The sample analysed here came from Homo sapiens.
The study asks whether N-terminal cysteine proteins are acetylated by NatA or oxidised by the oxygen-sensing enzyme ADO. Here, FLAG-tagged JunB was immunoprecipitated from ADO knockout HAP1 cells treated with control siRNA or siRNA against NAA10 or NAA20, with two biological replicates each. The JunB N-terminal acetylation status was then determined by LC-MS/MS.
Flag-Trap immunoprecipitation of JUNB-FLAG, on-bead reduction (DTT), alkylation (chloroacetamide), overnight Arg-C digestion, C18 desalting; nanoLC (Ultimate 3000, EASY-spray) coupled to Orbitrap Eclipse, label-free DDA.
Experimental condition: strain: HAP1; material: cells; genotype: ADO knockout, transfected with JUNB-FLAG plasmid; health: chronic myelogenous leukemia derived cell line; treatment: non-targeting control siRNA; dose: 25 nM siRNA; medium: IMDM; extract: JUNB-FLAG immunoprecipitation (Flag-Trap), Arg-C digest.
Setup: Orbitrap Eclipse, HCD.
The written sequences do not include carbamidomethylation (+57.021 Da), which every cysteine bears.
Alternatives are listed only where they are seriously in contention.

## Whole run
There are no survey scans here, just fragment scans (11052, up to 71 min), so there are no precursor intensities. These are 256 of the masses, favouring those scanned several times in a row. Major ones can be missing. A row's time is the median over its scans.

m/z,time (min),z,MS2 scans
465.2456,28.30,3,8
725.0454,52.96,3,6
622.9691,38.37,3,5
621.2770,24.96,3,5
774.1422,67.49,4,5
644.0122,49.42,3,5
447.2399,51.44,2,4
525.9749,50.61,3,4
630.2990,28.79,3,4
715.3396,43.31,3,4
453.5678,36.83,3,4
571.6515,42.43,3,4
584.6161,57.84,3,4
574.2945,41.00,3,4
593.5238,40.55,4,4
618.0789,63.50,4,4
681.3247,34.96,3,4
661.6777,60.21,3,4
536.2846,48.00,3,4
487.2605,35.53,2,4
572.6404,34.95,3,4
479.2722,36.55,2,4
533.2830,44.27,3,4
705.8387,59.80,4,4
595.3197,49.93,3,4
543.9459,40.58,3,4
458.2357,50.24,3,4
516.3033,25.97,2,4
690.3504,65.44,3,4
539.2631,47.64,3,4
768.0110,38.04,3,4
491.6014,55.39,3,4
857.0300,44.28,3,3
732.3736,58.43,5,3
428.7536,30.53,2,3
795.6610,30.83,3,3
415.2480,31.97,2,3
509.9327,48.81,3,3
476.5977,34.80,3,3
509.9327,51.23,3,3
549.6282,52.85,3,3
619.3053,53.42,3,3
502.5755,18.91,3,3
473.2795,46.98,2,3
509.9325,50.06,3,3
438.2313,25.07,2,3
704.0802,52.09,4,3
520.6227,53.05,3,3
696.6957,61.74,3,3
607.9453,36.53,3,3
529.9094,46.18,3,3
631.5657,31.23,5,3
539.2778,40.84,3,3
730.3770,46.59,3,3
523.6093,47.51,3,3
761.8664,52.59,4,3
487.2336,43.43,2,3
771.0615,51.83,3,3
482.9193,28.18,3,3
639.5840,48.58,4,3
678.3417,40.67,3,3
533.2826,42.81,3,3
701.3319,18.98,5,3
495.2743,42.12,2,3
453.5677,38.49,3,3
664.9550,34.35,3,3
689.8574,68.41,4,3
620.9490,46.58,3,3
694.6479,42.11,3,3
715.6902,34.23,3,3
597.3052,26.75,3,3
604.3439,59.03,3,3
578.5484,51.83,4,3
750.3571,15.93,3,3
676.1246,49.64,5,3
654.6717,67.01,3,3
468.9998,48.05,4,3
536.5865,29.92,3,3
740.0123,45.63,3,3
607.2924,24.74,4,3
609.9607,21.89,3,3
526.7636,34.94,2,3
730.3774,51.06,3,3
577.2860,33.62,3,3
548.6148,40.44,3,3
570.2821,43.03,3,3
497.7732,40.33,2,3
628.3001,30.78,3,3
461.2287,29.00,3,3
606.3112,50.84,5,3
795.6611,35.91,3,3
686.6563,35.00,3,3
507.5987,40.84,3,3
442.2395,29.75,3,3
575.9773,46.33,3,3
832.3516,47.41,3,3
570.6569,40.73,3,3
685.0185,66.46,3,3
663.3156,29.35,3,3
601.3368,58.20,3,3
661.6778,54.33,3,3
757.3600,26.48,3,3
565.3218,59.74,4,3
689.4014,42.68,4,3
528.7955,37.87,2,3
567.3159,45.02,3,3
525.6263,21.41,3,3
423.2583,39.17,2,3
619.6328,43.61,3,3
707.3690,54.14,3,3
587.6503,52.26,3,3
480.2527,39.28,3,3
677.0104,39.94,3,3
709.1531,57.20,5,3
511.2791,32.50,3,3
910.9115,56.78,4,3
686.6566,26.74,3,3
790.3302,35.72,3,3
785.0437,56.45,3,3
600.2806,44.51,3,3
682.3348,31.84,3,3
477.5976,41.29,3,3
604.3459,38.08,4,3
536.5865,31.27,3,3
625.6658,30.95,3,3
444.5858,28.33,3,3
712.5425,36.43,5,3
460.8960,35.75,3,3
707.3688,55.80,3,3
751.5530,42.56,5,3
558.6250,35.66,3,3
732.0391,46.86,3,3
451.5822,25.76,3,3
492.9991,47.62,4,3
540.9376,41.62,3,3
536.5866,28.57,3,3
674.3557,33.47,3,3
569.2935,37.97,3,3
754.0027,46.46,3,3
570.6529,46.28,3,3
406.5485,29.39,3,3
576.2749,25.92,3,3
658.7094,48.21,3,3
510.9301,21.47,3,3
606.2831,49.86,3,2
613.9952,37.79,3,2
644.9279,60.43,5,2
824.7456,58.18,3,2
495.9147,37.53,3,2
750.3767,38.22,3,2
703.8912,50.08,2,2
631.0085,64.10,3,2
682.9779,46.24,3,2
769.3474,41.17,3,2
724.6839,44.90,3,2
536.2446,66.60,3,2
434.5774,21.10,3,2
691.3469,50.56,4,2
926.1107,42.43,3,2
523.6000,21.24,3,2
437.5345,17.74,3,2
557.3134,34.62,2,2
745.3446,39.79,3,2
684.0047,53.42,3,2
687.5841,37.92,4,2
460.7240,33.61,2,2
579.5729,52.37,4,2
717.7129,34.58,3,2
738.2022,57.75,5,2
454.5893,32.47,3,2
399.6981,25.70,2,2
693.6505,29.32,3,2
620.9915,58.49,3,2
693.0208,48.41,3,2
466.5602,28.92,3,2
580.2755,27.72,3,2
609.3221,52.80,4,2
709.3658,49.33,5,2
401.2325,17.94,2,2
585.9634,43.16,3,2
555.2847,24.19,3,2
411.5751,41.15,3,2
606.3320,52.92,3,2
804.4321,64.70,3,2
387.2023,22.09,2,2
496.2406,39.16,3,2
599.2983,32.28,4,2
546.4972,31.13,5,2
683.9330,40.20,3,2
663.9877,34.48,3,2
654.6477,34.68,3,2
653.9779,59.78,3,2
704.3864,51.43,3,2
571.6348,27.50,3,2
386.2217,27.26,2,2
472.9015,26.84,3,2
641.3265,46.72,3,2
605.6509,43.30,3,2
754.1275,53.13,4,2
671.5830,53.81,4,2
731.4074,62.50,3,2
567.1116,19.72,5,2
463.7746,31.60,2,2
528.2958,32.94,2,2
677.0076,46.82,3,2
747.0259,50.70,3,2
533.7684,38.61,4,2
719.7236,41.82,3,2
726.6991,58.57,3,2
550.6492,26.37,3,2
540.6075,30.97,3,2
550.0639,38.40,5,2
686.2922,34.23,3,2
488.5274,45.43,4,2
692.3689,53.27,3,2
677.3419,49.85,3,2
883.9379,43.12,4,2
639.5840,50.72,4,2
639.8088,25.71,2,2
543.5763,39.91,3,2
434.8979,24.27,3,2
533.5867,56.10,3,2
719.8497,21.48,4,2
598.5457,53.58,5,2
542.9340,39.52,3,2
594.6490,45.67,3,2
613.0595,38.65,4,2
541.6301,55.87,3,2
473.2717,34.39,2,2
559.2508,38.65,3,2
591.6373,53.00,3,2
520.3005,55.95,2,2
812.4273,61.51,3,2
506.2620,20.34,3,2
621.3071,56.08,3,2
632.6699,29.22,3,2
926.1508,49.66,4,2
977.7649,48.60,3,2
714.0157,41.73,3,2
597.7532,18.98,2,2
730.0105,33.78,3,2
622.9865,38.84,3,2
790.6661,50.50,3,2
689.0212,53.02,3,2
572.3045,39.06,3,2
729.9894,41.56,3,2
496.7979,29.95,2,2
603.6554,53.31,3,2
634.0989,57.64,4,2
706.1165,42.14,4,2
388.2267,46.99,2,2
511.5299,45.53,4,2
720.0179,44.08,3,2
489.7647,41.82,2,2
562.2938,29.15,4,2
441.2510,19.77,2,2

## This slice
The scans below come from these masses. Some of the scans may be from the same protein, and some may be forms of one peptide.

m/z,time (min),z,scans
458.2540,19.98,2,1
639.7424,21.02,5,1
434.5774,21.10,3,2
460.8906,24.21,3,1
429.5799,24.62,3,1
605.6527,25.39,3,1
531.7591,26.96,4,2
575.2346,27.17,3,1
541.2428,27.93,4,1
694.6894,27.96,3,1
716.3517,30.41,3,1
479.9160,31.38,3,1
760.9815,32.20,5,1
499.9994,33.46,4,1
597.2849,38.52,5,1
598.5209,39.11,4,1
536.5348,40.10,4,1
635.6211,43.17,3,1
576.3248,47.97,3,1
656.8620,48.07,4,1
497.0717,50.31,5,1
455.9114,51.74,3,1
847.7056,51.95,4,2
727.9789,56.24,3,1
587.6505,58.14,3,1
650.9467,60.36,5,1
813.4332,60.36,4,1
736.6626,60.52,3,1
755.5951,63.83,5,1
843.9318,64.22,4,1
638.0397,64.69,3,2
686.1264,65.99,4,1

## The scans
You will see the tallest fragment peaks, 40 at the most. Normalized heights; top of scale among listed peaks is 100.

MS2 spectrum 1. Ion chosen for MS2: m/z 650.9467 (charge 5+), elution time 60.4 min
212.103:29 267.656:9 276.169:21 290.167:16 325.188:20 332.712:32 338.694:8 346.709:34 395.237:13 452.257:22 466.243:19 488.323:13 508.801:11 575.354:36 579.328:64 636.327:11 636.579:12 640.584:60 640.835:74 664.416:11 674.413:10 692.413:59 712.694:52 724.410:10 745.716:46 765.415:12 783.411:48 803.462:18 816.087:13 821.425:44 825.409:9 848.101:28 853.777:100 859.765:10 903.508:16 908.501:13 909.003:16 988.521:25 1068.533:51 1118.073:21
Peak identities: y4+ at 488.323; y5+ at 575.354; y7+ at 803.462; y13++ at 765.415; y16++ at 908.501; y17++ at 988.521; y18++ at 1068.533; y18+++ at 712.694; y19++ at 1118.073; y19+++ at 745.716; y20+++ at 783.411; y21+++ at 821.425; y22+++ at 853.777; b4+ at 466.243; b5+ at 579.328; b5++ at 290.167; b6+ at 692.413; b6++ at 346.709; b7++ at 395.237; b8+ at 903.508; b8++ at 452.257; b9++ at 508.801; b22+++ at 859.765; a6+ at 664.416; int PN at 212.103; int LPN at 325.188; y16++ isotope at 909.003
Possible peptides:
- KAHEILPNLVCCSAKNLRDIDEVSSLLR - almost certain, 99%

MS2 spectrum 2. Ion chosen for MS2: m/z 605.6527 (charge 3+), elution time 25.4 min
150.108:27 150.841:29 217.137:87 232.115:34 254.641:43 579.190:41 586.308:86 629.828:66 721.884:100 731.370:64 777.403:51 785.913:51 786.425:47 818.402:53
Peak identities: y7+ at 731.370; y8+ at 818.402; y11++ at 586.308; y12++ at 629.828; y14++ at 721.884; y15++ at 785.913; y15-NH3++ at 777.403; a2+ at 217.137
Possible peptides:
- MLQAISPKQSPSSSPTR - highly likely, 90%

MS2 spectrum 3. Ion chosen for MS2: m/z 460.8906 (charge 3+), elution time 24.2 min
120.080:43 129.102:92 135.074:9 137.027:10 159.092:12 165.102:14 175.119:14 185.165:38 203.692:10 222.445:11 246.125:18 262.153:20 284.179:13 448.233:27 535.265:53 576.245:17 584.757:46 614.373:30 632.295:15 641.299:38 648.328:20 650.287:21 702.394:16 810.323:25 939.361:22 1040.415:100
Peak identities: y1+ at 175.119; y2+ at 262.153; y3+ at 448.233; y4+ at 535.265; y5+ at 650.287; y6+ at 810.323; y7+ at 939.361; y8+ at 1040.415; y9++ at 584.757; y10++ at 641.299; y9-NH3++ at 576.245; y10-H2O++ at 632.295; a2+ at 185.165; immonium W at 159.092
Possible peptides:
- VLKTECDSWSR - almost certain, 99%

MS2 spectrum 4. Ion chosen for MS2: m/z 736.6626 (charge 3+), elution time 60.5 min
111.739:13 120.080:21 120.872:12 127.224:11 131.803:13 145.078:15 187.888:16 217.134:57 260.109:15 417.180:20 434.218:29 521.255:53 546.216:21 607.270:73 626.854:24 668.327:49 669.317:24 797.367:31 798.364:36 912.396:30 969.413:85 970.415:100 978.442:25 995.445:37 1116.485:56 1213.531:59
Peak identities: y4+ at 434.218; y5+ at 521.255; y6+ at 668.327; y7+ at 797.367; y8+ at 912.396; y9+ at 969.413; y10+ at 1116.485; y11+ at 1213.531; y11++ at 607.270; b8+ at 995.445; b2-H2O+ at 260.109; b8-NH3+ at 978.442; int PFGD at 417.180; immonium F at 120.080; y9+ isotope at 970.415
Possible peptides:
- NYKMDTLEPFGDEFSGMAR - highly likely, 90%

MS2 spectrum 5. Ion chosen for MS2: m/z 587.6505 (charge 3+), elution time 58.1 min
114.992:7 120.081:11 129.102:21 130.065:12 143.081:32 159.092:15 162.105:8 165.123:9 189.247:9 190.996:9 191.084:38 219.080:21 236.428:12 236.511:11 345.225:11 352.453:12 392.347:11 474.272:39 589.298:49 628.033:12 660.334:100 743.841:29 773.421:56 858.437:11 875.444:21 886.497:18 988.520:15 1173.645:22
Peak identities: y3+ at 345.225; y4+ at 474.272; y5+ at 589.298; y6+ at 660.334; y7+ at 773.421; y8+ at 886.497; y10+ at 1173.645; b2+ at 219.080; b7+ at 875.444; b8+ at 988.520; a2+ at 191.084; immonium W at 159.092
Possible peptides:
- SMLQKTWLLADEGLR - almost certain, 99%

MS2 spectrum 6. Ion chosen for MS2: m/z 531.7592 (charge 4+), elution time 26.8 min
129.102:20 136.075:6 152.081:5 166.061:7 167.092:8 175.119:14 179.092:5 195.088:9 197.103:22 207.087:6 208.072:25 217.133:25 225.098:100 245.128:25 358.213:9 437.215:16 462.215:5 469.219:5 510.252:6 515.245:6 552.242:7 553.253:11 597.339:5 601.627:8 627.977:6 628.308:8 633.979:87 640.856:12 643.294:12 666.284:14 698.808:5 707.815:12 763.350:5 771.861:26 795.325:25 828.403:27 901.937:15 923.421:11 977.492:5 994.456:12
Peak identities: y1+ at 175.119; y3+ at 437.215; y4+ at 552.242; y5+ at 666.284; y6+ at 795.325; y7+ at 923.421; y7++ at 462.215; y8+ at 994.456; y10++ at 643.294; y11++ at 707.815; y12++ at 771.861; y13++ at 828.403; y14++ at 901.937; y14+++ at 601.627; y15+++ at 633.979; b2+ at 225.098; b4+ at 469.219; y9-NH3++ at 553.253; y11-H2O++ at 698.808; y12-NH3++ at 763.350; b2-H2O+ at 207.087; a2+ at 197.103; int PF-CO at 217.133; int PF at 245.128; int PFI at 358.213; immonium Y at 136.075
Possible peptides:
- SHPFIKEYQAKENDFDR - almost certain, 99%

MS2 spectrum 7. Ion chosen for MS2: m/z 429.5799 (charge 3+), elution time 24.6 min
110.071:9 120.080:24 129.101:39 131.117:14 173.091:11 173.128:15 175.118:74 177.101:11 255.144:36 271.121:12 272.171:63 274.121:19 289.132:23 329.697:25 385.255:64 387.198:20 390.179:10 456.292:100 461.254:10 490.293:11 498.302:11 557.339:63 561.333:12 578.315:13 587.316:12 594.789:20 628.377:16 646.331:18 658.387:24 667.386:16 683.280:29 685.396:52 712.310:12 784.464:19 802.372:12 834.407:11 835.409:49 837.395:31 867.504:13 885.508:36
Peak identities: y1+ at 175.118; y2+ at 272.171; y3+ at 385.255; y4+ at 456.292; y5+ at 557.339; y6+ at 628.377; y7+ at 685.396; y8+ at 784.464; y9+ at 885.508; y11++ at 587.316; b2+ at 274.121; y2-NH3+ at 255.144; y7-H2O+ at 667.386; y9-H2O+ at 867.504; y10-H2O++ at 498.302; y11-H2O++ at 578.315; int AT at 173.091; int CK at 289.132; int CKT at 390.179
Possible peptides:
- LCKTVGATALPR - almost certain, 99%

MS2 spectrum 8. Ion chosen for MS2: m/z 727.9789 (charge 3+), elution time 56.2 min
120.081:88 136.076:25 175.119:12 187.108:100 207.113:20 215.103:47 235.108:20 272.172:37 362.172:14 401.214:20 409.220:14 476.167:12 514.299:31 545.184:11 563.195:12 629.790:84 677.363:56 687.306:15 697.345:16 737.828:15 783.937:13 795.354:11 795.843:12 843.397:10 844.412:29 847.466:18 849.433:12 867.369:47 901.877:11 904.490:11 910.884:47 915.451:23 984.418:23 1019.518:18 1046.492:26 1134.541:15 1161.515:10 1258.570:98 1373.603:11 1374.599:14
Peak identities: y1+ at 175.119; y3+ at 409.220; y5+ at 697.345; y6+ at 844.412; y7+ at 915.451; y8+ at 1046.492; y9+ at 1161.515; y10+ at 1258.570; y10++ at 629.790; y11+ at 1373.603; y11++ at 687.306; y12++ at 737.828; y15++ at 867.369; y16++ at 910.884; y17++ at 984.418; b2+ at 215.103; b3+ at 362.172; y16-H2O++ at 901.877; a2+ at 187.108; int FS-CO at 207.113; int FS at 235.108; immonium F at 120.081; y11+ isotope at 1374.599
Possible peptides:
- DVFSGSDTDPDMAFCKSFR - almost certain, 99%

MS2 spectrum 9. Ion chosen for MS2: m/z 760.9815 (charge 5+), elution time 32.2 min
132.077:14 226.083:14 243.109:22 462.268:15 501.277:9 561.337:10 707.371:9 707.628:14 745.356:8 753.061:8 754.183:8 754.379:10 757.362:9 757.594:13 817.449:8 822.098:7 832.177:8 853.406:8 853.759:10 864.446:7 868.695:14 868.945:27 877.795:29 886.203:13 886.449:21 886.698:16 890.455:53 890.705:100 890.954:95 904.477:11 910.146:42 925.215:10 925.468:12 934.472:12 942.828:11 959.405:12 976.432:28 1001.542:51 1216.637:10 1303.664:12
Peak identities: y4+ at 462.268; y5+ at 561.337; y8+ at 817.449; y9+ at 904.477; y10+ at 1001.542; y10++ at 501.277; y12+ at 1216.637; y13+ at 1303.664; y18++ at 934.472; y25+++ at 877.795; y26+++ at 910.146; b2+ at 243.109; b9+ at 976.432; y18-H2O++ at 925.468; b2-NH3+ at 226.083; b9-NH3+ at 959.405
Possible peptides:
- NQSFGRGDNPPPAPQRVDSIQVHSSQPSGQAVTVSR - highly likely, 90%

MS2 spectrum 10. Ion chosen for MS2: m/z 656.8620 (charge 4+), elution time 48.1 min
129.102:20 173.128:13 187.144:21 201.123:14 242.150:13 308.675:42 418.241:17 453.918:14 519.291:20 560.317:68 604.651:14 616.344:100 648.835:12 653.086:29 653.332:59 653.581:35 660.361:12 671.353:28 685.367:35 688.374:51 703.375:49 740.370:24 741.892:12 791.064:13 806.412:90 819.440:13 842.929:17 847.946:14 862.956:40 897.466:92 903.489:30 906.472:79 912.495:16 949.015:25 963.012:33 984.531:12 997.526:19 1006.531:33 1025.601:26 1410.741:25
Peak identities: y5+ at 560.317; y6+ at 688.374; b2+ at 242.150; b9+ at 1025.601; b14++ at 819.440; b16++ at 912.495; y6-NH3+ at 671.353; b16-H2O++ at 903.489
Possible peptides:
- LQVKVTQLDPKEEEVSLQGINTR - highly likely, 90%
Probable second peptide in the scan: APEPRVIDREGVYEISLSPTGVSR, charge 4, m/z 657.60; its peaks: y4+ at 418.241; y5+ at 519.291; y6+ at 616.344; y7+ at 703.375

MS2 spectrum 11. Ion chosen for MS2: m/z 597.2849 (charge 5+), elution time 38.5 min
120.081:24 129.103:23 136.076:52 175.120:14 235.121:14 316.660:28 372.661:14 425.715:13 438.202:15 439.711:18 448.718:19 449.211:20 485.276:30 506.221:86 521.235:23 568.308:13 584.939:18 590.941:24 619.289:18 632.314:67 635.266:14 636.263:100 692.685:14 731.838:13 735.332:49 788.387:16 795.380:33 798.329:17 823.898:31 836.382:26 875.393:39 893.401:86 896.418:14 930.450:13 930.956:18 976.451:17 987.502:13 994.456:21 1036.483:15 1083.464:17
Peak identities: y1+ at 175.120; y5+ at 506.221; y6+ at 635.266; y7+ at 798.329; y10+ at 1083.464; y13++ at 731.838; y14++ at 788.387; y15++ at 823.898; y17++ at 930.450; b2+ at 235.121; b11++ at 619.289; b7-H2O++ at 372.661; int GLDY at 449.211; immonium F at 120.081; immonium Y at 136.076; y17++ isotope at 930.956
Possible peptides:
- PHHDSSTFTLNVALNHKGLDYEGGGCR - highly likely, 90%

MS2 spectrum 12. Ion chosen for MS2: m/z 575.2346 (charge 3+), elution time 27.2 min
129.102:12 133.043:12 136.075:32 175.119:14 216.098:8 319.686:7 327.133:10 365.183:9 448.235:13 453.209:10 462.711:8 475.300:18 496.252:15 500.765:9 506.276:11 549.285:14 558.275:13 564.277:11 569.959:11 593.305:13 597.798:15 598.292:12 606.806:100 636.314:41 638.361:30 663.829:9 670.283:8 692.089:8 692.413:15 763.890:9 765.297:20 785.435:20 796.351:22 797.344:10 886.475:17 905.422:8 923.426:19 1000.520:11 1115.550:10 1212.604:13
Peak identities: y1+ at 175.119; y3+ at 448.235; y4+ at 549.285; y5+ at 636.314; y6+ at 796.351; b6+ at 765.297; a1+ at 133.043; immonium Y at 136.075
Possible peptides:
- CKEMSEYCSTLCR - almost certain, 99%

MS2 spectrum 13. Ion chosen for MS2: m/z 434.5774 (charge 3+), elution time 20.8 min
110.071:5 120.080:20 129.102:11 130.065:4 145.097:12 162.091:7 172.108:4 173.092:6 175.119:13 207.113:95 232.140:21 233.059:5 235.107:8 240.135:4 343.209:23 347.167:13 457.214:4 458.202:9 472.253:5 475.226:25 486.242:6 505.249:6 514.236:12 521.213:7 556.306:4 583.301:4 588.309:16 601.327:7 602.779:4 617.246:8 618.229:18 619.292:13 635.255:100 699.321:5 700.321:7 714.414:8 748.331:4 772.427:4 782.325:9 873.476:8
Peak identities: y1+ at 175.119; y2+ at 232.140; y3+ at 347.167; y4+ at 475.226; y5+ at 588.309; y7+ at 772.427; y8+ at 873.476; b2+ at 173.092; b6+ at 601.327; b7+ at 714.414; y4-H2O+ at 457.214; y4-NH3+ at 458.202; a2+ at 145.097
Possible peptides:
- TAQKTALLQDGR - almost certain, 99%

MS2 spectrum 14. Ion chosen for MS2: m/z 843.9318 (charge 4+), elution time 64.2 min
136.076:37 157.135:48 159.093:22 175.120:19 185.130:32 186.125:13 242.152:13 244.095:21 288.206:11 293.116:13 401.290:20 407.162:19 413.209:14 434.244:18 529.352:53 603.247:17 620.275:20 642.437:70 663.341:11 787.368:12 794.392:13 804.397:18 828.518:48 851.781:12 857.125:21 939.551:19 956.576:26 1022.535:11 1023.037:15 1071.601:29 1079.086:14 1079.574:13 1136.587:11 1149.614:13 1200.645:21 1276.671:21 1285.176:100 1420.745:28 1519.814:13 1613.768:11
Peak identities: y1+ at 175.120; y2+ at 288.206; y3+ at 401.290; y4+ at 529.352; y5+ at 642.437; y6+ at 828.518; y7+ at 956.576; y8+ at 1071.601; y9+ at 1200.645; y11+ at 1420.745; y12+ at 1519.814; y16++ at 1022.535; y17++ at 1079.086; y18++ at 1136.587; y21++ at 1285.176; y21+++ at 857.125; b2+ at 185.130; b3+ at 242.152; b8+ at 804.397; y7-NH3+ at 939.551; y21-NH3++ at 1276.671; b8-NH3+ at 787.368; a2+ at 157.135; int EN at 244.095; int YE at 293.116; int YEN at 407.162; int PTVD at 413.209; immonium Y at 136.076; immonium W at 159.093; y16++ isotope at 1023.037
Possible peptides:
- LAGGYENVPTVDIHMKQVGYEDQWLQLLR - almost certain, 99%

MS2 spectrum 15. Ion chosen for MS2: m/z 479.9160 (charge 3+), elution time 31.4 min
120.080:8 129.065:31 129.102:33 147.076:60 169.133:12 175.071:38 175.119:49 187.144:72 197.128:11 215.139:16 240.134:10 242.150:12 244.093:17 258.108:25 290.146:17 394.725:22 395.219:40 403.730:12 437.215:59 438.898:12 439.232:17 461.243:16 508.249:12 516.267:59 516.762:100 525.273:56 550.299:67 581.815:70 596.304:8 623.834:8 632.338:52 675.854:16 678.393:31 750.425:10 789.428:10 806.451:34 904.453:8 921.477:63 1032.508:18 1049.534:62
Peak identities: y1+ at 175.119; y2+ at 290.146; y3+ at 437.215; y4+ at 550.299; y5+ at 678.393; y6+ at 806.451; y6++ at 403.730; y7+ at 921.477; y7++ at 461.243; y8+ at 1049.534; y8++ at 525.273; y9++ at 581.815; y10++ at 632.338; y11++ at 675.854; b2+ at 175.071; y6-NH3+ at 789.428; y6-H2O++ at 394.725; y6-NH3++ at 395.219; y7-NH3+ at 904.453; y8-NH3+ at 1032.508; y8-H2O++ at 516.267; y8-NH3++ at 516.762; b3-H2O+ at 258.108; a2+ at 147.076; int TI-CO at 187.144; int TI-H2O at 197.128; int TI at 215.139; int IQ at 242.150; int QD at 244.093; immonium F at 120.080
Possible peptides:
- SSTIQDQKLFDR - almost certain, 99%

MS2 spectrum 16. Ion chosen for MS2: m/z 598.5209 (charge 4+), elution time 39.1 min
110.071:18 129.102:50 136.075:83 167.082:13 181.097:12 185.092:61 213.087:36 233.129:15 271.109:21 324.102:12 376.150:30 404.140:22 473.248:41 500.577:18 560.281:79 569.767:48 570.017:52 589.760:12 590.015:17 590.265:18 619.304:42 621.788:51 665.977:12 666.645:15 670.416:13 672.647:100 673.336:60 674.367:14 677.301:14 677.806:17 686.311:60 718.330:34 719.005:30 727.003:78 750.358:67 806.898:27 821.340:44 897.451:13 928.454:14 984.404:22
Peak identities: y4+ at 473.248; y5+ at 560.281; y8+ at 897.451; y12++ at 621.788; y13++ at 686.311; y14++ at 750.358; y14+++ at 500.577; y15++ at 806.898; y17++ at 928.454; y17+++ at 619.304; y18+++ at 672.647; y19+++ at 727.003; y20++++ at 569.767; b2+ at 213.087; b3+ at 376.150; y13-H2O++ at 677.301; a2+ at 185.092; int YC at 324.102; int CGW at 404.140; immonium H at 110.071; immonium Y at 136.075; y20++++ isotope at 570.017; y13-H2O++ isotope at 677.806
Possible peptides:
- DPYCGWIKEGGACSHLSPNSR - almost certain, 99%

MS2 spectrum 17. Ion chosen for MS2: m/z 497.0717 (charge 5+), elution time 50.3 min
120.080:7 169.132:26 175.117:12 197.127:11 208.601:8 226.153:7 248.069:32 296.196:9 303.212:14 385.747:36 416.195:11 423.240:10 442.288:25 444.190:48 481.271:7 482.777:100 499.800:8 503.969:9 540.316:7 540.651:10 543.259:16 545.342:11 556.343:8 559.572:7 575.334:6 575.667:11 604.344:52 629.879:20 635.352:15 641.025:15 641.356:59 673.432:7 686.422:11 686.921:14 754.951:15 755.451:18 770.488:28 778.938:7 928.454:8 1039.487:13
Peak identities: y1+ at 175.117; y2+ at 303.212; y4+ at 545.342; y5+ at 673.432; y6+ at 770.488; y6++ at 385.747; y7++ at 442.288; y8++ at 499.800; y9++ at 556.343; y10++ at 629.879; y11++ at 686.422; y12++ at 754.951; y14+++ at 575.334; y15+++ at 604.344; b2+ at 248.069; b4+ at 444.190; b5+ at 543.259; a4+ at 416.195; int PV-CO at 169.132; int PV at 197.127; int PK at 226.153; int PVV at 296.196; immonium F at 120.080; y14+++ isotope at 575.667; y11++ isotope at 686.921; y12++ isotope at 755.451
Possible peptides:
- SCPVVQSSQHLFLDLPKLEKR - almost certain, 99%

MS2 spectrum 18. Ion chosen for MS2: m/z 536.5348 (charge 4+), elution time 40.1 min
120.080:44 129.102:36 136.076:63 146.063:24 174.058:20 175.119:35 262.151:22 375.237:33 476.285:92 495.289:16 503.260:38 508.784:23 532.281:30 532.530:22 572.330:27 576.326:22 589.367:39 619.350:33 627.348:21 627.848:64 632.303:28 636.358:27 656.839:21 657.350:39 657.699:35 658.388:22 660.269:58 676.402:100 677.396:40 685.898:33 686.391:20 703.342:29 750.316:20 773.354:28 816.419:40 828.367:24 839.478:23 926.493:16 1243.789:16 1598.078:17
Peak identities: y1+ at 175.119; y4+ at 503.260; y5+ at 632.303; y6+ at 703.342; y7+ at 816.419; y10++ at 572.330; y11++ at 636.358; y12++ at 685.898; y13+++ at 495.289; y15+++ at 576.326; y17+++ at 657.350; b1+ at 174.058; b5+ at 660.269; b6+ at 773.354; y8-H2O+ at 926.493; y11-H2O++ at 627.348; y11-NH3++ at 627.848; a1+ at 146.063; p-NH3++++ at 532.281; p-NH3++++ isotope at 532.530
Possible peptides:
- [+42.0106]-MDKNELVQKAKLAEQAER - highly likely, 95%

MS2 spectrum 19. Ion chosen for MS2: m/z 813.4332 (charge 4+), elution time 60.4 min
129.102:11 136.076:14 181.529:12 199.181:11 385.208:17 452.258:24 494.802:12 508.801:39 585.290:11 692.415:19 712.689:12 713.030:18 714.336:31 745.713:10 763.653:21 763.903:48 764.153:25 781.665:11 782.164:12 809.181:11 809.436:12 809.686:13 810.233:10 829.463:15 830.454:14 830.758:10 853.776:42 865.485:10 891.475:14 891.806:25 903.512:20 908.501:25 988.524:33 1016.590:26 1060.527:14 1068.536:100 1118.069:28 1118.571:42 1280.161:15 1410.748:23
The same neutral mass as scan 1, in a different charge state and at about the same time. The peaks in common include scan 1's b9++, y16++, y17++, y18++, y18+++, y19++, y19+++ and y22+++.
Peak identities: y14++ at 829.463; y16++ at 908.501; y17++ at 988.524; y18++ at 1068.536; y18+++ at 712.689; y19++ at 1118.069; y19+++ at 745.713; y22++ at 1280.161; y22+++ at 853.776; y23+++ at 891.475; y26++++ at 763.653; b6+ at 692.415; b8+ at 903.512; b8++ at 452.258; b9+ at 1016.590; b9++ at 508.801; p-NH3++++ at 809.181; y26++++ isotope at 763.903; y26++++ 2nd isotope at 764.153; p-NH3++++ isotope at 809.436; p-NH3++++ 2nd isotope at 809.686; y23+++ isotope at 891.806; y19++ isotope at 1118.571
Possible peptides:
- KAHEILPNLVCCSAKNLRDIDEVSSLLR - highly likely, 90%

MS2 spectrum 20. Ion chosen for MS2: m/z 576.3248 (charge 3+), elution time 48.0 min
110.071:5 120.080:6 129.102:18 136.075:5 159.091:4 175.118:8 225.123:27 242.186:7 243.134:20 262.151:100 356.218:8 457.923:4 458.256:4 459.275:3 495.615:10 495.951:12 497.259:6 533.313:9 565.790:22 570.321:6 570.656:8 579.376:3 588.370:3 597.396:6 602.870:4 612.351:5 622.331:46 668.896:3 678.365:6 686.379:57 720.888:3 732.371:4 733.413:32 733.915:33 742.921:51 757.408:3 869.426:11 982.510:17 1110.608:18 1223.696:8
Peak identities: y1+ at 175.118; y2+ at 262.151; y8++ at 497.259; y9++ at 565.790; y10++ at 622.331; y11++ at 686.379; y11+++ at 457.923; y12++ at 742.921; y12+++ at 495.615; y13+++ at 533.313; b2+ at 243.134; b3+ at 356.218; b5+ at 597.396; b12++ at 733.413; y12-H2O++ at 733.915; b2-H2O+ at 225.123; p-H2O+++ at 570.321; int LK at 242.186; immonium H at 110.071; immonium F at 120.080; y11+++ isotope at 458.256; y12+++ isotope at 495.951; p-H2O+++ isotope at 570.656
Possible peptides:
- [+42.0106]-SILKIHAREIFDSR - almost certain, 99%

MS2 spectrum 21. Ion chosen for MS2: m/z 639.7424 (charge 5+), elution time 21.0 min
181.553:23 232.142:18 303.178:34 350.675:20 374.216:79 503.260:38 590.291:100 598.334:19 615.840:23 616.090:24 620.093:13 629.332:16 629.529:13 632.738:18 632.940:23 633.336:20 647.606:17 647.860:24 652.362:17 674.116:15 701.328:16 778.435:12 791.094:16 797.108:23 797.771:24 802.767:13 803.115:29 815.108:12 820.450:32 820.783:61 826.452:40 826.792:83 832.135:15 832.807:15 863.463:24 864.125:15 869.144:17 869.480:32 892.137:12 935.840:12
Peak identities: -
Possible peptides: no reliable match

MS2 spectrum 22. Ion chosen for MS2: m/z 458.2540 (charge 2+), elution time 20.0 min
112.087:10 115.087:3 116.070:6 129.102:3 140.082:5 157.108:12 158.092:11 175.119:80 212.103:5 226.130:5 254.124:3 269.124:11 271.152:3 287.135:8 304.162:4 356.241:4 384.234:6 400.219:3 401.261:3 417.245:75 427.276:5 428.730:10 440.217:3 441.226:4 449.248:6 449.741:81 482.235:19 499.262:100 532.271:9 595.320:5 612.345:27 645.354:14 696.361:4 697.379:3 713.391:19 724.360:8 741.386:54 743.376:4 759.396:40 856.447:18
Peak identities: y1+ at 175.119; y2+ at 304.162; y3+ at 417.245; y4+ at 532.271; y5+ at 645.354; y6+ at 759.396; b2+ at 271.152; b3+ at 384.234; b4+ at 499.262; b5+ at 612.345; b6+ at 741.386; y1-H2O+ at 157.108; y1-NH3+ at 158.092; y2-NH3+ at 287.135; y3-NH3+ at 400.219; b2-NH3+ at 254.124; b4-NH3+ at 482.235; b5-NH3+ at 595.320; b6-NH3+ at 724.360; a3+ at 356.241; a6+ at 713.391; p-H2O++ at 449.248; p-NH3++ at 449.741; immonium R-NH3 at 112.087
Possible peptides:
- RNLDIER - highly likely, 95%

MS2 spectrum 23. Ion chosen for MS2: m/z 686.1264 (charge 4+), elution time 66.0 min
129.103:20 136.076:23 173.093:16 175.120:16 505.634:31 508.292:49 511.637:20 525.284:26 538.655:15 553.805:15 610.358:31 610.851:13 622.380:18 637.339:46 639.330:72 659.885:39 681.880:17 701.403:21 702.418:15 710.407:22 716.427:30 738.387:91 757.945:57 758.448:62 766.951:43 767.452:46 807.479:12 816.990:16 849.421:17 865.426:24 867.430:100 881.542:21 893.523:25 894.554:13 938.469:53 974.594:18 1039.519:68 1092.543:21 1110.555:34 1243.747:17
Peak identities: y1+ at 175.120; y4+ at 508.292; y5+ at 637.339; y6+ at 738.387; y7+ at 867.430; y8+ at 938.469; y9+ at 1039.519; y10+ at 1110.555; b5+ at 525.284; b6+ at 639.330; b8+ at 865.426; b10++ at 553.805; b12++ at 659.885; b13++ at 716.427; b14++ at 766.951; b14+++ at 511.637; y7-H2O+ at 849.421; y10-H2O+ at 1092.543; b14-H2O++ at 757.945; b15-H2O++ at 807.479; b17-H2O++ at 893.523; p-NH3++++ at 681.880; int AT at 173.093; immonium Y at 136.076; b14-H2O++ isotope at 758.448; b14++ isotope at 767.452
Possible peptides:
- GRDPVNPEKLLVITVATAETEGYLR - almost certain, 99%

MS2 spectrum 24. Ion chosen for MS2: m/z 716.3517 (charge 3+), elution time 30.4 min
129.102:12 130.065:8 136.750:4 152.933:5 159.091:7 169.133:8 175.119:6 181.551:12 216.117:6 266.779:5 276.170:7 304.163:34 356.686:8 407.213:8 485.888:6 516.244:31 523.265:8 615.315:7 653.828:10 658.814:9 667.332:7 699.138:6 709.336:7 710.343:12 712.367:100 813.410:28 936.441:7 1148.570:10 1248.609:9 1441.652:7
Peak identities: y1+ at 175.119; y2+ at 304.163; y4+ at 516.244; y5+ at 615.315; y6+ at 712.367; y6++ at 356.686; y7+ at 813.410; y7++ at 407.213; y16++ at 936.441; y17+++ at 667.332; b2+ at 276.170; b10+ at 1148.570; b11-H2O++ at 658.814; b12-H2O++ at 709.336; p-H2O+++ at 710.343; immonium W at 159.091
Possible peptides:
- FKEQKSPDSTWTPVPDER - highly likely, 90%

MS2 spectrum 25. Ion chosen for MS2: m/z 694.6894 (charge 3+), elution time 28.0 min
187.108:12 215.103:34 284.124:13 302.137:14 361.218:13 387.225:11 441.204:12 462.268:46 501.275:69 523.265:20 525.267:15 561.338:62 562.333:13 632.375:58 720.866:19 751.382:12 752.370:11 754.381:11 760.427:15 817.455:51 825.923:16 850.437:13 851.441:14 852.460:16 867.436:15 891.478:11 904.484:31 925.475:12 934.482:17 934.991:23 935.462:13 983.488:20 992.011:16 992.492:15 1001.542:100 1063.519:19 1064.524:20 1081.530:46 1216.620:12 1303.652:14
Relative to scan 9, the neutral mass is about 1718.82 Da lighter. Recurring here: that scan's y5+, y8+, y9+, y10+, y10++, y12+, y13+ and y18++.
Peak identities: y3+ at 361.218; y4+ at 462.268; y5+ at 561.338; y6+ at 632.375; y7+ at 760.427; y8+ at 817.455; y9+ at 904.484; y10+ at 1001.542; y10++ at 501.275; y12+ at 1216.620; y13+ at 1303.652; y14++ at 720.866; y18++ at 934.482; y19++ at 992.011; b2+ at 215.103; b3+ at 302.137; b10+ at 1081.530; y16-NH3++ at 825.923; y18-H2O++ at 925.475; y19-NH3++ at 983.488; b3-H2O+ at 284.124; b5-H2O+ at 525.267; b9-H2O+ at 935.462; b10-H2O+ at 1063.519; b15-H2O++ at 752.370; a2+ at 187.108; int VTVS at 387.225; y18++ isotope at 934.991; b10-H2O+ isotope at 1064.524
Possible peptides:
- VDSIQVHSSQPSGQAVTVSR - almost certain, 99%

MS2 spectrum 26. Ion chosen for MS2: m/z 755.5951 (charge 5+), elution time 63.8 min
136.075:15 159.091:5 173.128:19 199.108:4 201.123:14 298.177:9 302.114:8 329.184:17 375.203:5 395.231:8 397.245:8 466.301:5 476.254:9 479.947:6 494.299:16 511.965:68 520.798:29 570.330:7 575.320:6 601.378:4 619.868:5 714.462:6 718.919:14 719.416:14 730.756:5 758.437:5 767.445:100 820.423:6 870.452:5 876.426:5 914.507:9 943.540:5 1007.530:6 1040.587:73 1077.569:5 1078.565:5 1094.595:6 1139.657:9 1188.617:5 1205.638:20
Peak identities: y5+ at 601.378; y6+ at 714.462; y9+ at 943.540; y10+ at 1040.587; y10++ at 520.798; y11+ at 1139.657; y11++ at 570.330; y12++ at 619.868; y14++ at 718.919; y15++ at 767.445; y15+++ at 511.965; b2+ at 201.123; b3+ at 329.184; b4+ at 476.254; b5+ at 575.320; b7+ at 876.426; y15-H2O++ at 758.437; a2+ at 173.128; int PT at 199.108; int PTV at 298.177; int DW at 302.114; int QFV at 375.203; int PPTV at 395.231; int PTVV at 397.245; int PPTVV at 494.299; immonium Y at 136.075; immonium W at 159.091; y14++ isotope at 719.416
Possible peptides:
- SIQFVDWCPTGFKVGINYQPPTVVPGGDLAKVQR - highly likely, 90%

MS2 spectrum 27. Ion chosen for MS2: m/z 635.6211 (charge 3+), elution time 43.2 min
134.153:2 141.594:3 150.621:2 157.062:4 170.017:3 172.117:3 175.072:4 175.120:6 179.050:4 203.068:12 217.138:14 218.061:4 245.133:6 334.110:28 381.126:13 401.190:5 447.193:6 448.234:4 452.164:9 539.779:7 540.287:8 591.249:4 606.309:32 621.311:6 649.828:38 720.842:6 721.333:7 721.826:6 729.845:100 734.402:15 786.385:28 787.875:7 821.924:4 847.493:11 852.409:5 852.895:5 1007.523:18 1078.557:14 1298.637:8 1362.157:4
Peak identities: y1+ at 175.120; y4+ at 448.234; y6+ at 606.309; y7+ at 734.402; y8+ at 847.493; y9+ at 1007.523; y10+ at 1078.557; y10++ at 539.779; y11++ at 621.311; y12+ at 1298.637; y12++ at 649.828; y13++ at 729.845; y14++ at 786.385; b2+ at 203.068; b3+ at 334.110; b4+ at 447.193; y13-H2O++ at 720.842; y13-NH3++ at 721.333; a2+ at 175.072; int MI-CO at 217.138; int CG at 218.061; int MI at 245.133; int CGY at 381.126; int CGYA at 452.164
Possible peptides:
- SDMICGYACLKGTAAMR - almost certain, 99%

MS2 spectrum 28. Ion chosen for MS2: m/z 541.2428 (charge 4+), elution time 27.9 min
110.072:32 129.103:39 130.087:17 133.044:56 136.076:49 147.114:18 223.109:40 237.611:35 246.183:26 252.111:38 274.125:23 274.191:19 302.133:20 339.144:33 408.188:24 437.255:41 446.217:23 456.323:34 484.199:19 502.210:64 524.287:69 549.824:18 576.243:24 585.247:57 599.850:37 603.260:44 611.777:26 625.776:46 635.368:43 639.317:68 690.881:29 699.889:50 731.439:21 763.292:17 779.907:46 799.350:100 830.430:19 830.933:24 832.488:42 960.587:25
Peak identities: -
Possible peptides: not identified

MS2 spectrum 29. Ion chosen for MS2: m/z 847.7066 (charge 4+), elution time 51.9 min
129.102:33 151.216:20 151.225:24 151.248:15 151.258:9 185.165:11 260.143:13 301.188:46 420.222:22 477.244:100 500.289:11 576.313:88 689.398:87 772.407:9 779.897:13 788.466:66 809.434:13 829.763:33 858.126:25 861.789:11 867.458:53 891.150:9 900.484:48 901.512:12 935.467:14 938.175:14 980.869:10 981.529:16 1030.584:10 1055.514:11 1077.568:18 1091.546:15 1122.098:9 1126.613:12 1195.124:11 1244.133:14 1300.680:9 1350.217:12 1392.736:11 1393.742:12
Peak identities: y4+ at 420.222; y5+ at 477.244; y6+ at 576.313; y7+ at 689.398; y8+ at 788.466; y10+ at 1030.584; y22++ at 1195.124; y27+++ at 980.869; b7+ at 772.407; b9++ at 500.289; b14++ at 779.897; b20++ at 1122.098; b22++ at 1244.133; b22+++ at 829.763; b23++ at 1300.680; b23+++ at 867.458; b24++ at 1350.217; b25+++ at 938.175; int MK at 260.143
Possible peptides:
- STMKPVQKVLEDSDLKKSDIDEIVLVGGSTR - highly likely, 90%

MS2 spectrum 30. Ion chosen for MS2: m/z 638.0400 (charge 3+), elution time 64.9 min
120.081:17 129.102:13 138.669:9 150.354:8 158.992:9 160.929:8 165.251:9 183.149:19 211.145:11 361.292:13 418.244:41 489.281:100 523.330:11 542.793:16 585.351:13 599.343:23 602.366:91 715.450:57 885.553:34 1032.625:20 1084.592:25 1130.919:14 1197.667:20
Peak identities: y4+ at 418.244; y5+ at 489.281; y6+ at 602.366; y7+ at 715.450; y9+ at 885.553; y10+ at 1032.625; b2+ at 211.145; b5+ at 523.330; b10+ at 1084.592; b10++ at 542.793; b11+ at 1197.667; b11++ at 599.343; a2+ at 183.149; immonium F at 120.081
Possible peptides:
- PIKPSPPYFGLLLASVGR - highly likely, 90%

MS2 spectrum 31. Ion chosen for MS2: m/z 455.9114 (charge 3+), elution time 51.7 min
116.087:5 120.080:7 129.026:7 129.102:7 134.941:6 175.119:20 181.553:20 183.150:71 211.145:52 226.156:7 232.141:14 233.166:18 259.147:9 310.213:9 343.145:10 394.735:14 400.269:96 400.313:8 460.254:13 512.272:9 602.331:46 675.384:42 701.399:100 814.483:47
Peak identities: y1+ at 175.119; y2+ at 232.141; y4+ at 460.254; y6+ at 675.384; y7++ at 394.735; immonium F at 120.080
Possible peptides:
- EGMLFISKLDGR - highly likely, 90%

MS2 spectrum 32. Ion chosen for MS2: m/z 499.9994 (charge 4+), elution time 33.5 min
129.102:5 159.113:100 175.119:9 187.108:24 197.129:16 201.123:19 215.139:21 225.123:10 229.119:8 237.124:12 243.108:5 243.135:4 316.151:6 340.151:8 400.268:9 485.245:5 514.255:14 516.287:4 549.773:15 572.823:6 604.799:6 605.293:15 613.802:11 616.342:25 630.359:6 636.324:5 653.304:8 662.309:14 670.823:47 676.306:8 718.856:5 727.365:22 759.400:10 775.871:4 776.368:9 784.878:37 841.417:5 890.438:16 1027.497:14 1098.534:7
Peak identities: y1+ at 175.119; y3+ at 400.268; y5+ at 630.359; y6+ at 759.400; y7+ at 890.438; y8+ at 1027.497; y8++ at 514.255; y9+ at 1098.534; y9++ at 549.773; y10++ at 613.802; y11++ at 670.823; y12++ at 727.365; y12+++ at 485.245; y13++ at 784.878; y14++ at 841.417; b2+ at 187.108; b3+ at 316.151; y10-H2O++ at 604.799; y10-NH3++ at 605.293; y11-NH3++ at 662.309; y12-NH3++ at 718.856; y13-H2O++ at 775.871; y13-NH3++ at 776.368; a2+ at 159.113; int VE-CO at 201.123; int EL-CO at 215.139; int EL-H2O at 225.123; int VE at 229.119; int NQ at 243.108; int EL at 243.135
Possible peptides:
- SVELDLNQAHMEETPKR - almost certain, 99%

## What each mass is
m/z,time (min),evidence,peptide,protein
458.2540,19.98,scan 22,RNLDIER,TUBA1B (or a close relative)
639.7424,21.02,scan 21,unknown,-
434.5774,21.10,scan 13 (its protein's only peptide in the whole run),TAQKTALLQDGR,DPCD (rests on one peptide)
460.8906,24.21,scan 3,VLKTECDSWSR,MGA
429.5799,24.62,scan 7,LCKTVGATALPR,CCT8
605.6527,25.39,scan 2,MLQAISPKQSPSSSPTR,PCYT1A
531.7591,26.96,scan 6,SHPFIKEYQAKENDFDR,COPE
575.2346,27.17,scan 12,CKEMSEYCSTLCR,CASP2
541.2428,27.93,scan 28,unknown,-
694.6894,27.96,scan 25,VDSIQVHSSQPSGQAVTVSR,SEMA6A
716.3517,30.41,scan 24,FKEQKSPDSTWTPVPDER,SEMA6A
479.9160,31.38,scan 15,SSTIQDQKLFDR,WASF2
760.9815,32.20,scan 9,NQSFGRGDNPPPAPQRVDSIQVHSSQPSGQAVTVSR,SEMA6A
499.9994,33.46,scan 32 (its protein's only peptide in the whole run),SVELDLNQAHMEETPKR,MELK (rests on one peptide)
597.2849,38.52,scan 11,PHHDSSTFTLNVALNHKGLDYEGGGCR,PLOD3
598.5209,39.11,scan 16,DPYCGWIKEGGACSHLSPNSR,SEMA6A
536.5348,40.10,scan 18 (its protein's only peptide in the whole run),[+42.0106]-MDKNELVQKAKLAEQAER,YWHAZ (rests on one peptide)
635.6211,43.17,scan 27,SDMICGYACLKGTAAMR,CASP2
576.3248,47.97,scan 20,[+42.0106]-SILKIHAREIFDSR,ENO1
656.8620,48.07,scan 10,LQVKVTQLDPKEEEVSLQGINTR,WASF2
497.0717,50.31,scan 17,SCPVVQSSQHLFLDLPKLEKR,MARS1
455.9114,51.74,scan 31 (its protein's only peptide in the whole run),EGMLFISKLDGR,NSD1 (rests on one peptide)
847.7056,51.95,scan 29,STMKPVQKVLEDSDLKKSDIDEIVLVGGSTR,HSPA5
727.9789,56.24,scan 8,DVFSGSDTDPDMAFCKSFR,PLOD3
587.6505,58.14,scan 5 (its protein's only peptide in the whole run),SMLQKTWLLADEGLR,RPAP1 (rests on one peptide)
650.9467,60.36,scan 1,KAHEILPNLVCCSAKNLRDIDEVSSLLR,CCT8
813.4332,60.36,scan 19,KAHEILPNLVCCSAKNLRDIDEVSSLLR,CCT8
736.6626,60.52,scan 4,NYKMDTLEPFGDEFSGMAR,SEMA6A
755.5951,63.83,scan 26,SIQFVDWCPTGFKVGINYQPPTVVPGGDLAKVQR,TUBA1B (or a close relative)
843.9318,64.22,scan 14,LAGGYENVPTVDIHMKQVGYEDQWLQLLR,PLOD3
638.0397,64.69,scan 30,PIKPSPPYFGLLLASVGR,-
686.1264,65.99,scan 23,GRDPVNPEKLLVITVATAETEGYLR,PLOD3

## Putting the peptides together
- Scans 1, 7 and 19: 2 peptides of T-complex protein 1 subunit theta (CCT8, P50990). These scans cover residues 138-165 and 324-335 of its 548 residues.
- Scans 4, 9, 16, 24 and 25: 5 peptides of Semaphorin-6A (SEMA6A, Q9H2E6). These scans cover residues 146-164, 343-360, 530-550 and 950-985 of its 1030 residues.
- Scans 8, 11, 14 and 23: 4 peptides of Multifunctional procollagen lysine hydroxylase and glycosyltransferase LH3 (PLOD3, O60568). These scans cover residues 30-54, 480-498, 600-628 and 666-692 of its 738 residues.
- Scans 10 and 15: 2 peptides of Actin-binding protein WASF2 (WASF2, Q9Y6W5). These scans cover residues 75-97 and 102-113 of its 498 residues.
- Scans 12 and 27: 2 peptides of Caspase-2 (CASP2, P42575). These scans cover residues 362-378 and 429-441 of its 452 residues.
- Scans 22 and 26: 2 peptides of Tubulin alpha-1B chain (TUBA1B, P68363). These scans cover residues 215-221 and 340-373 of its 451 residues. Each could also come from a close relative.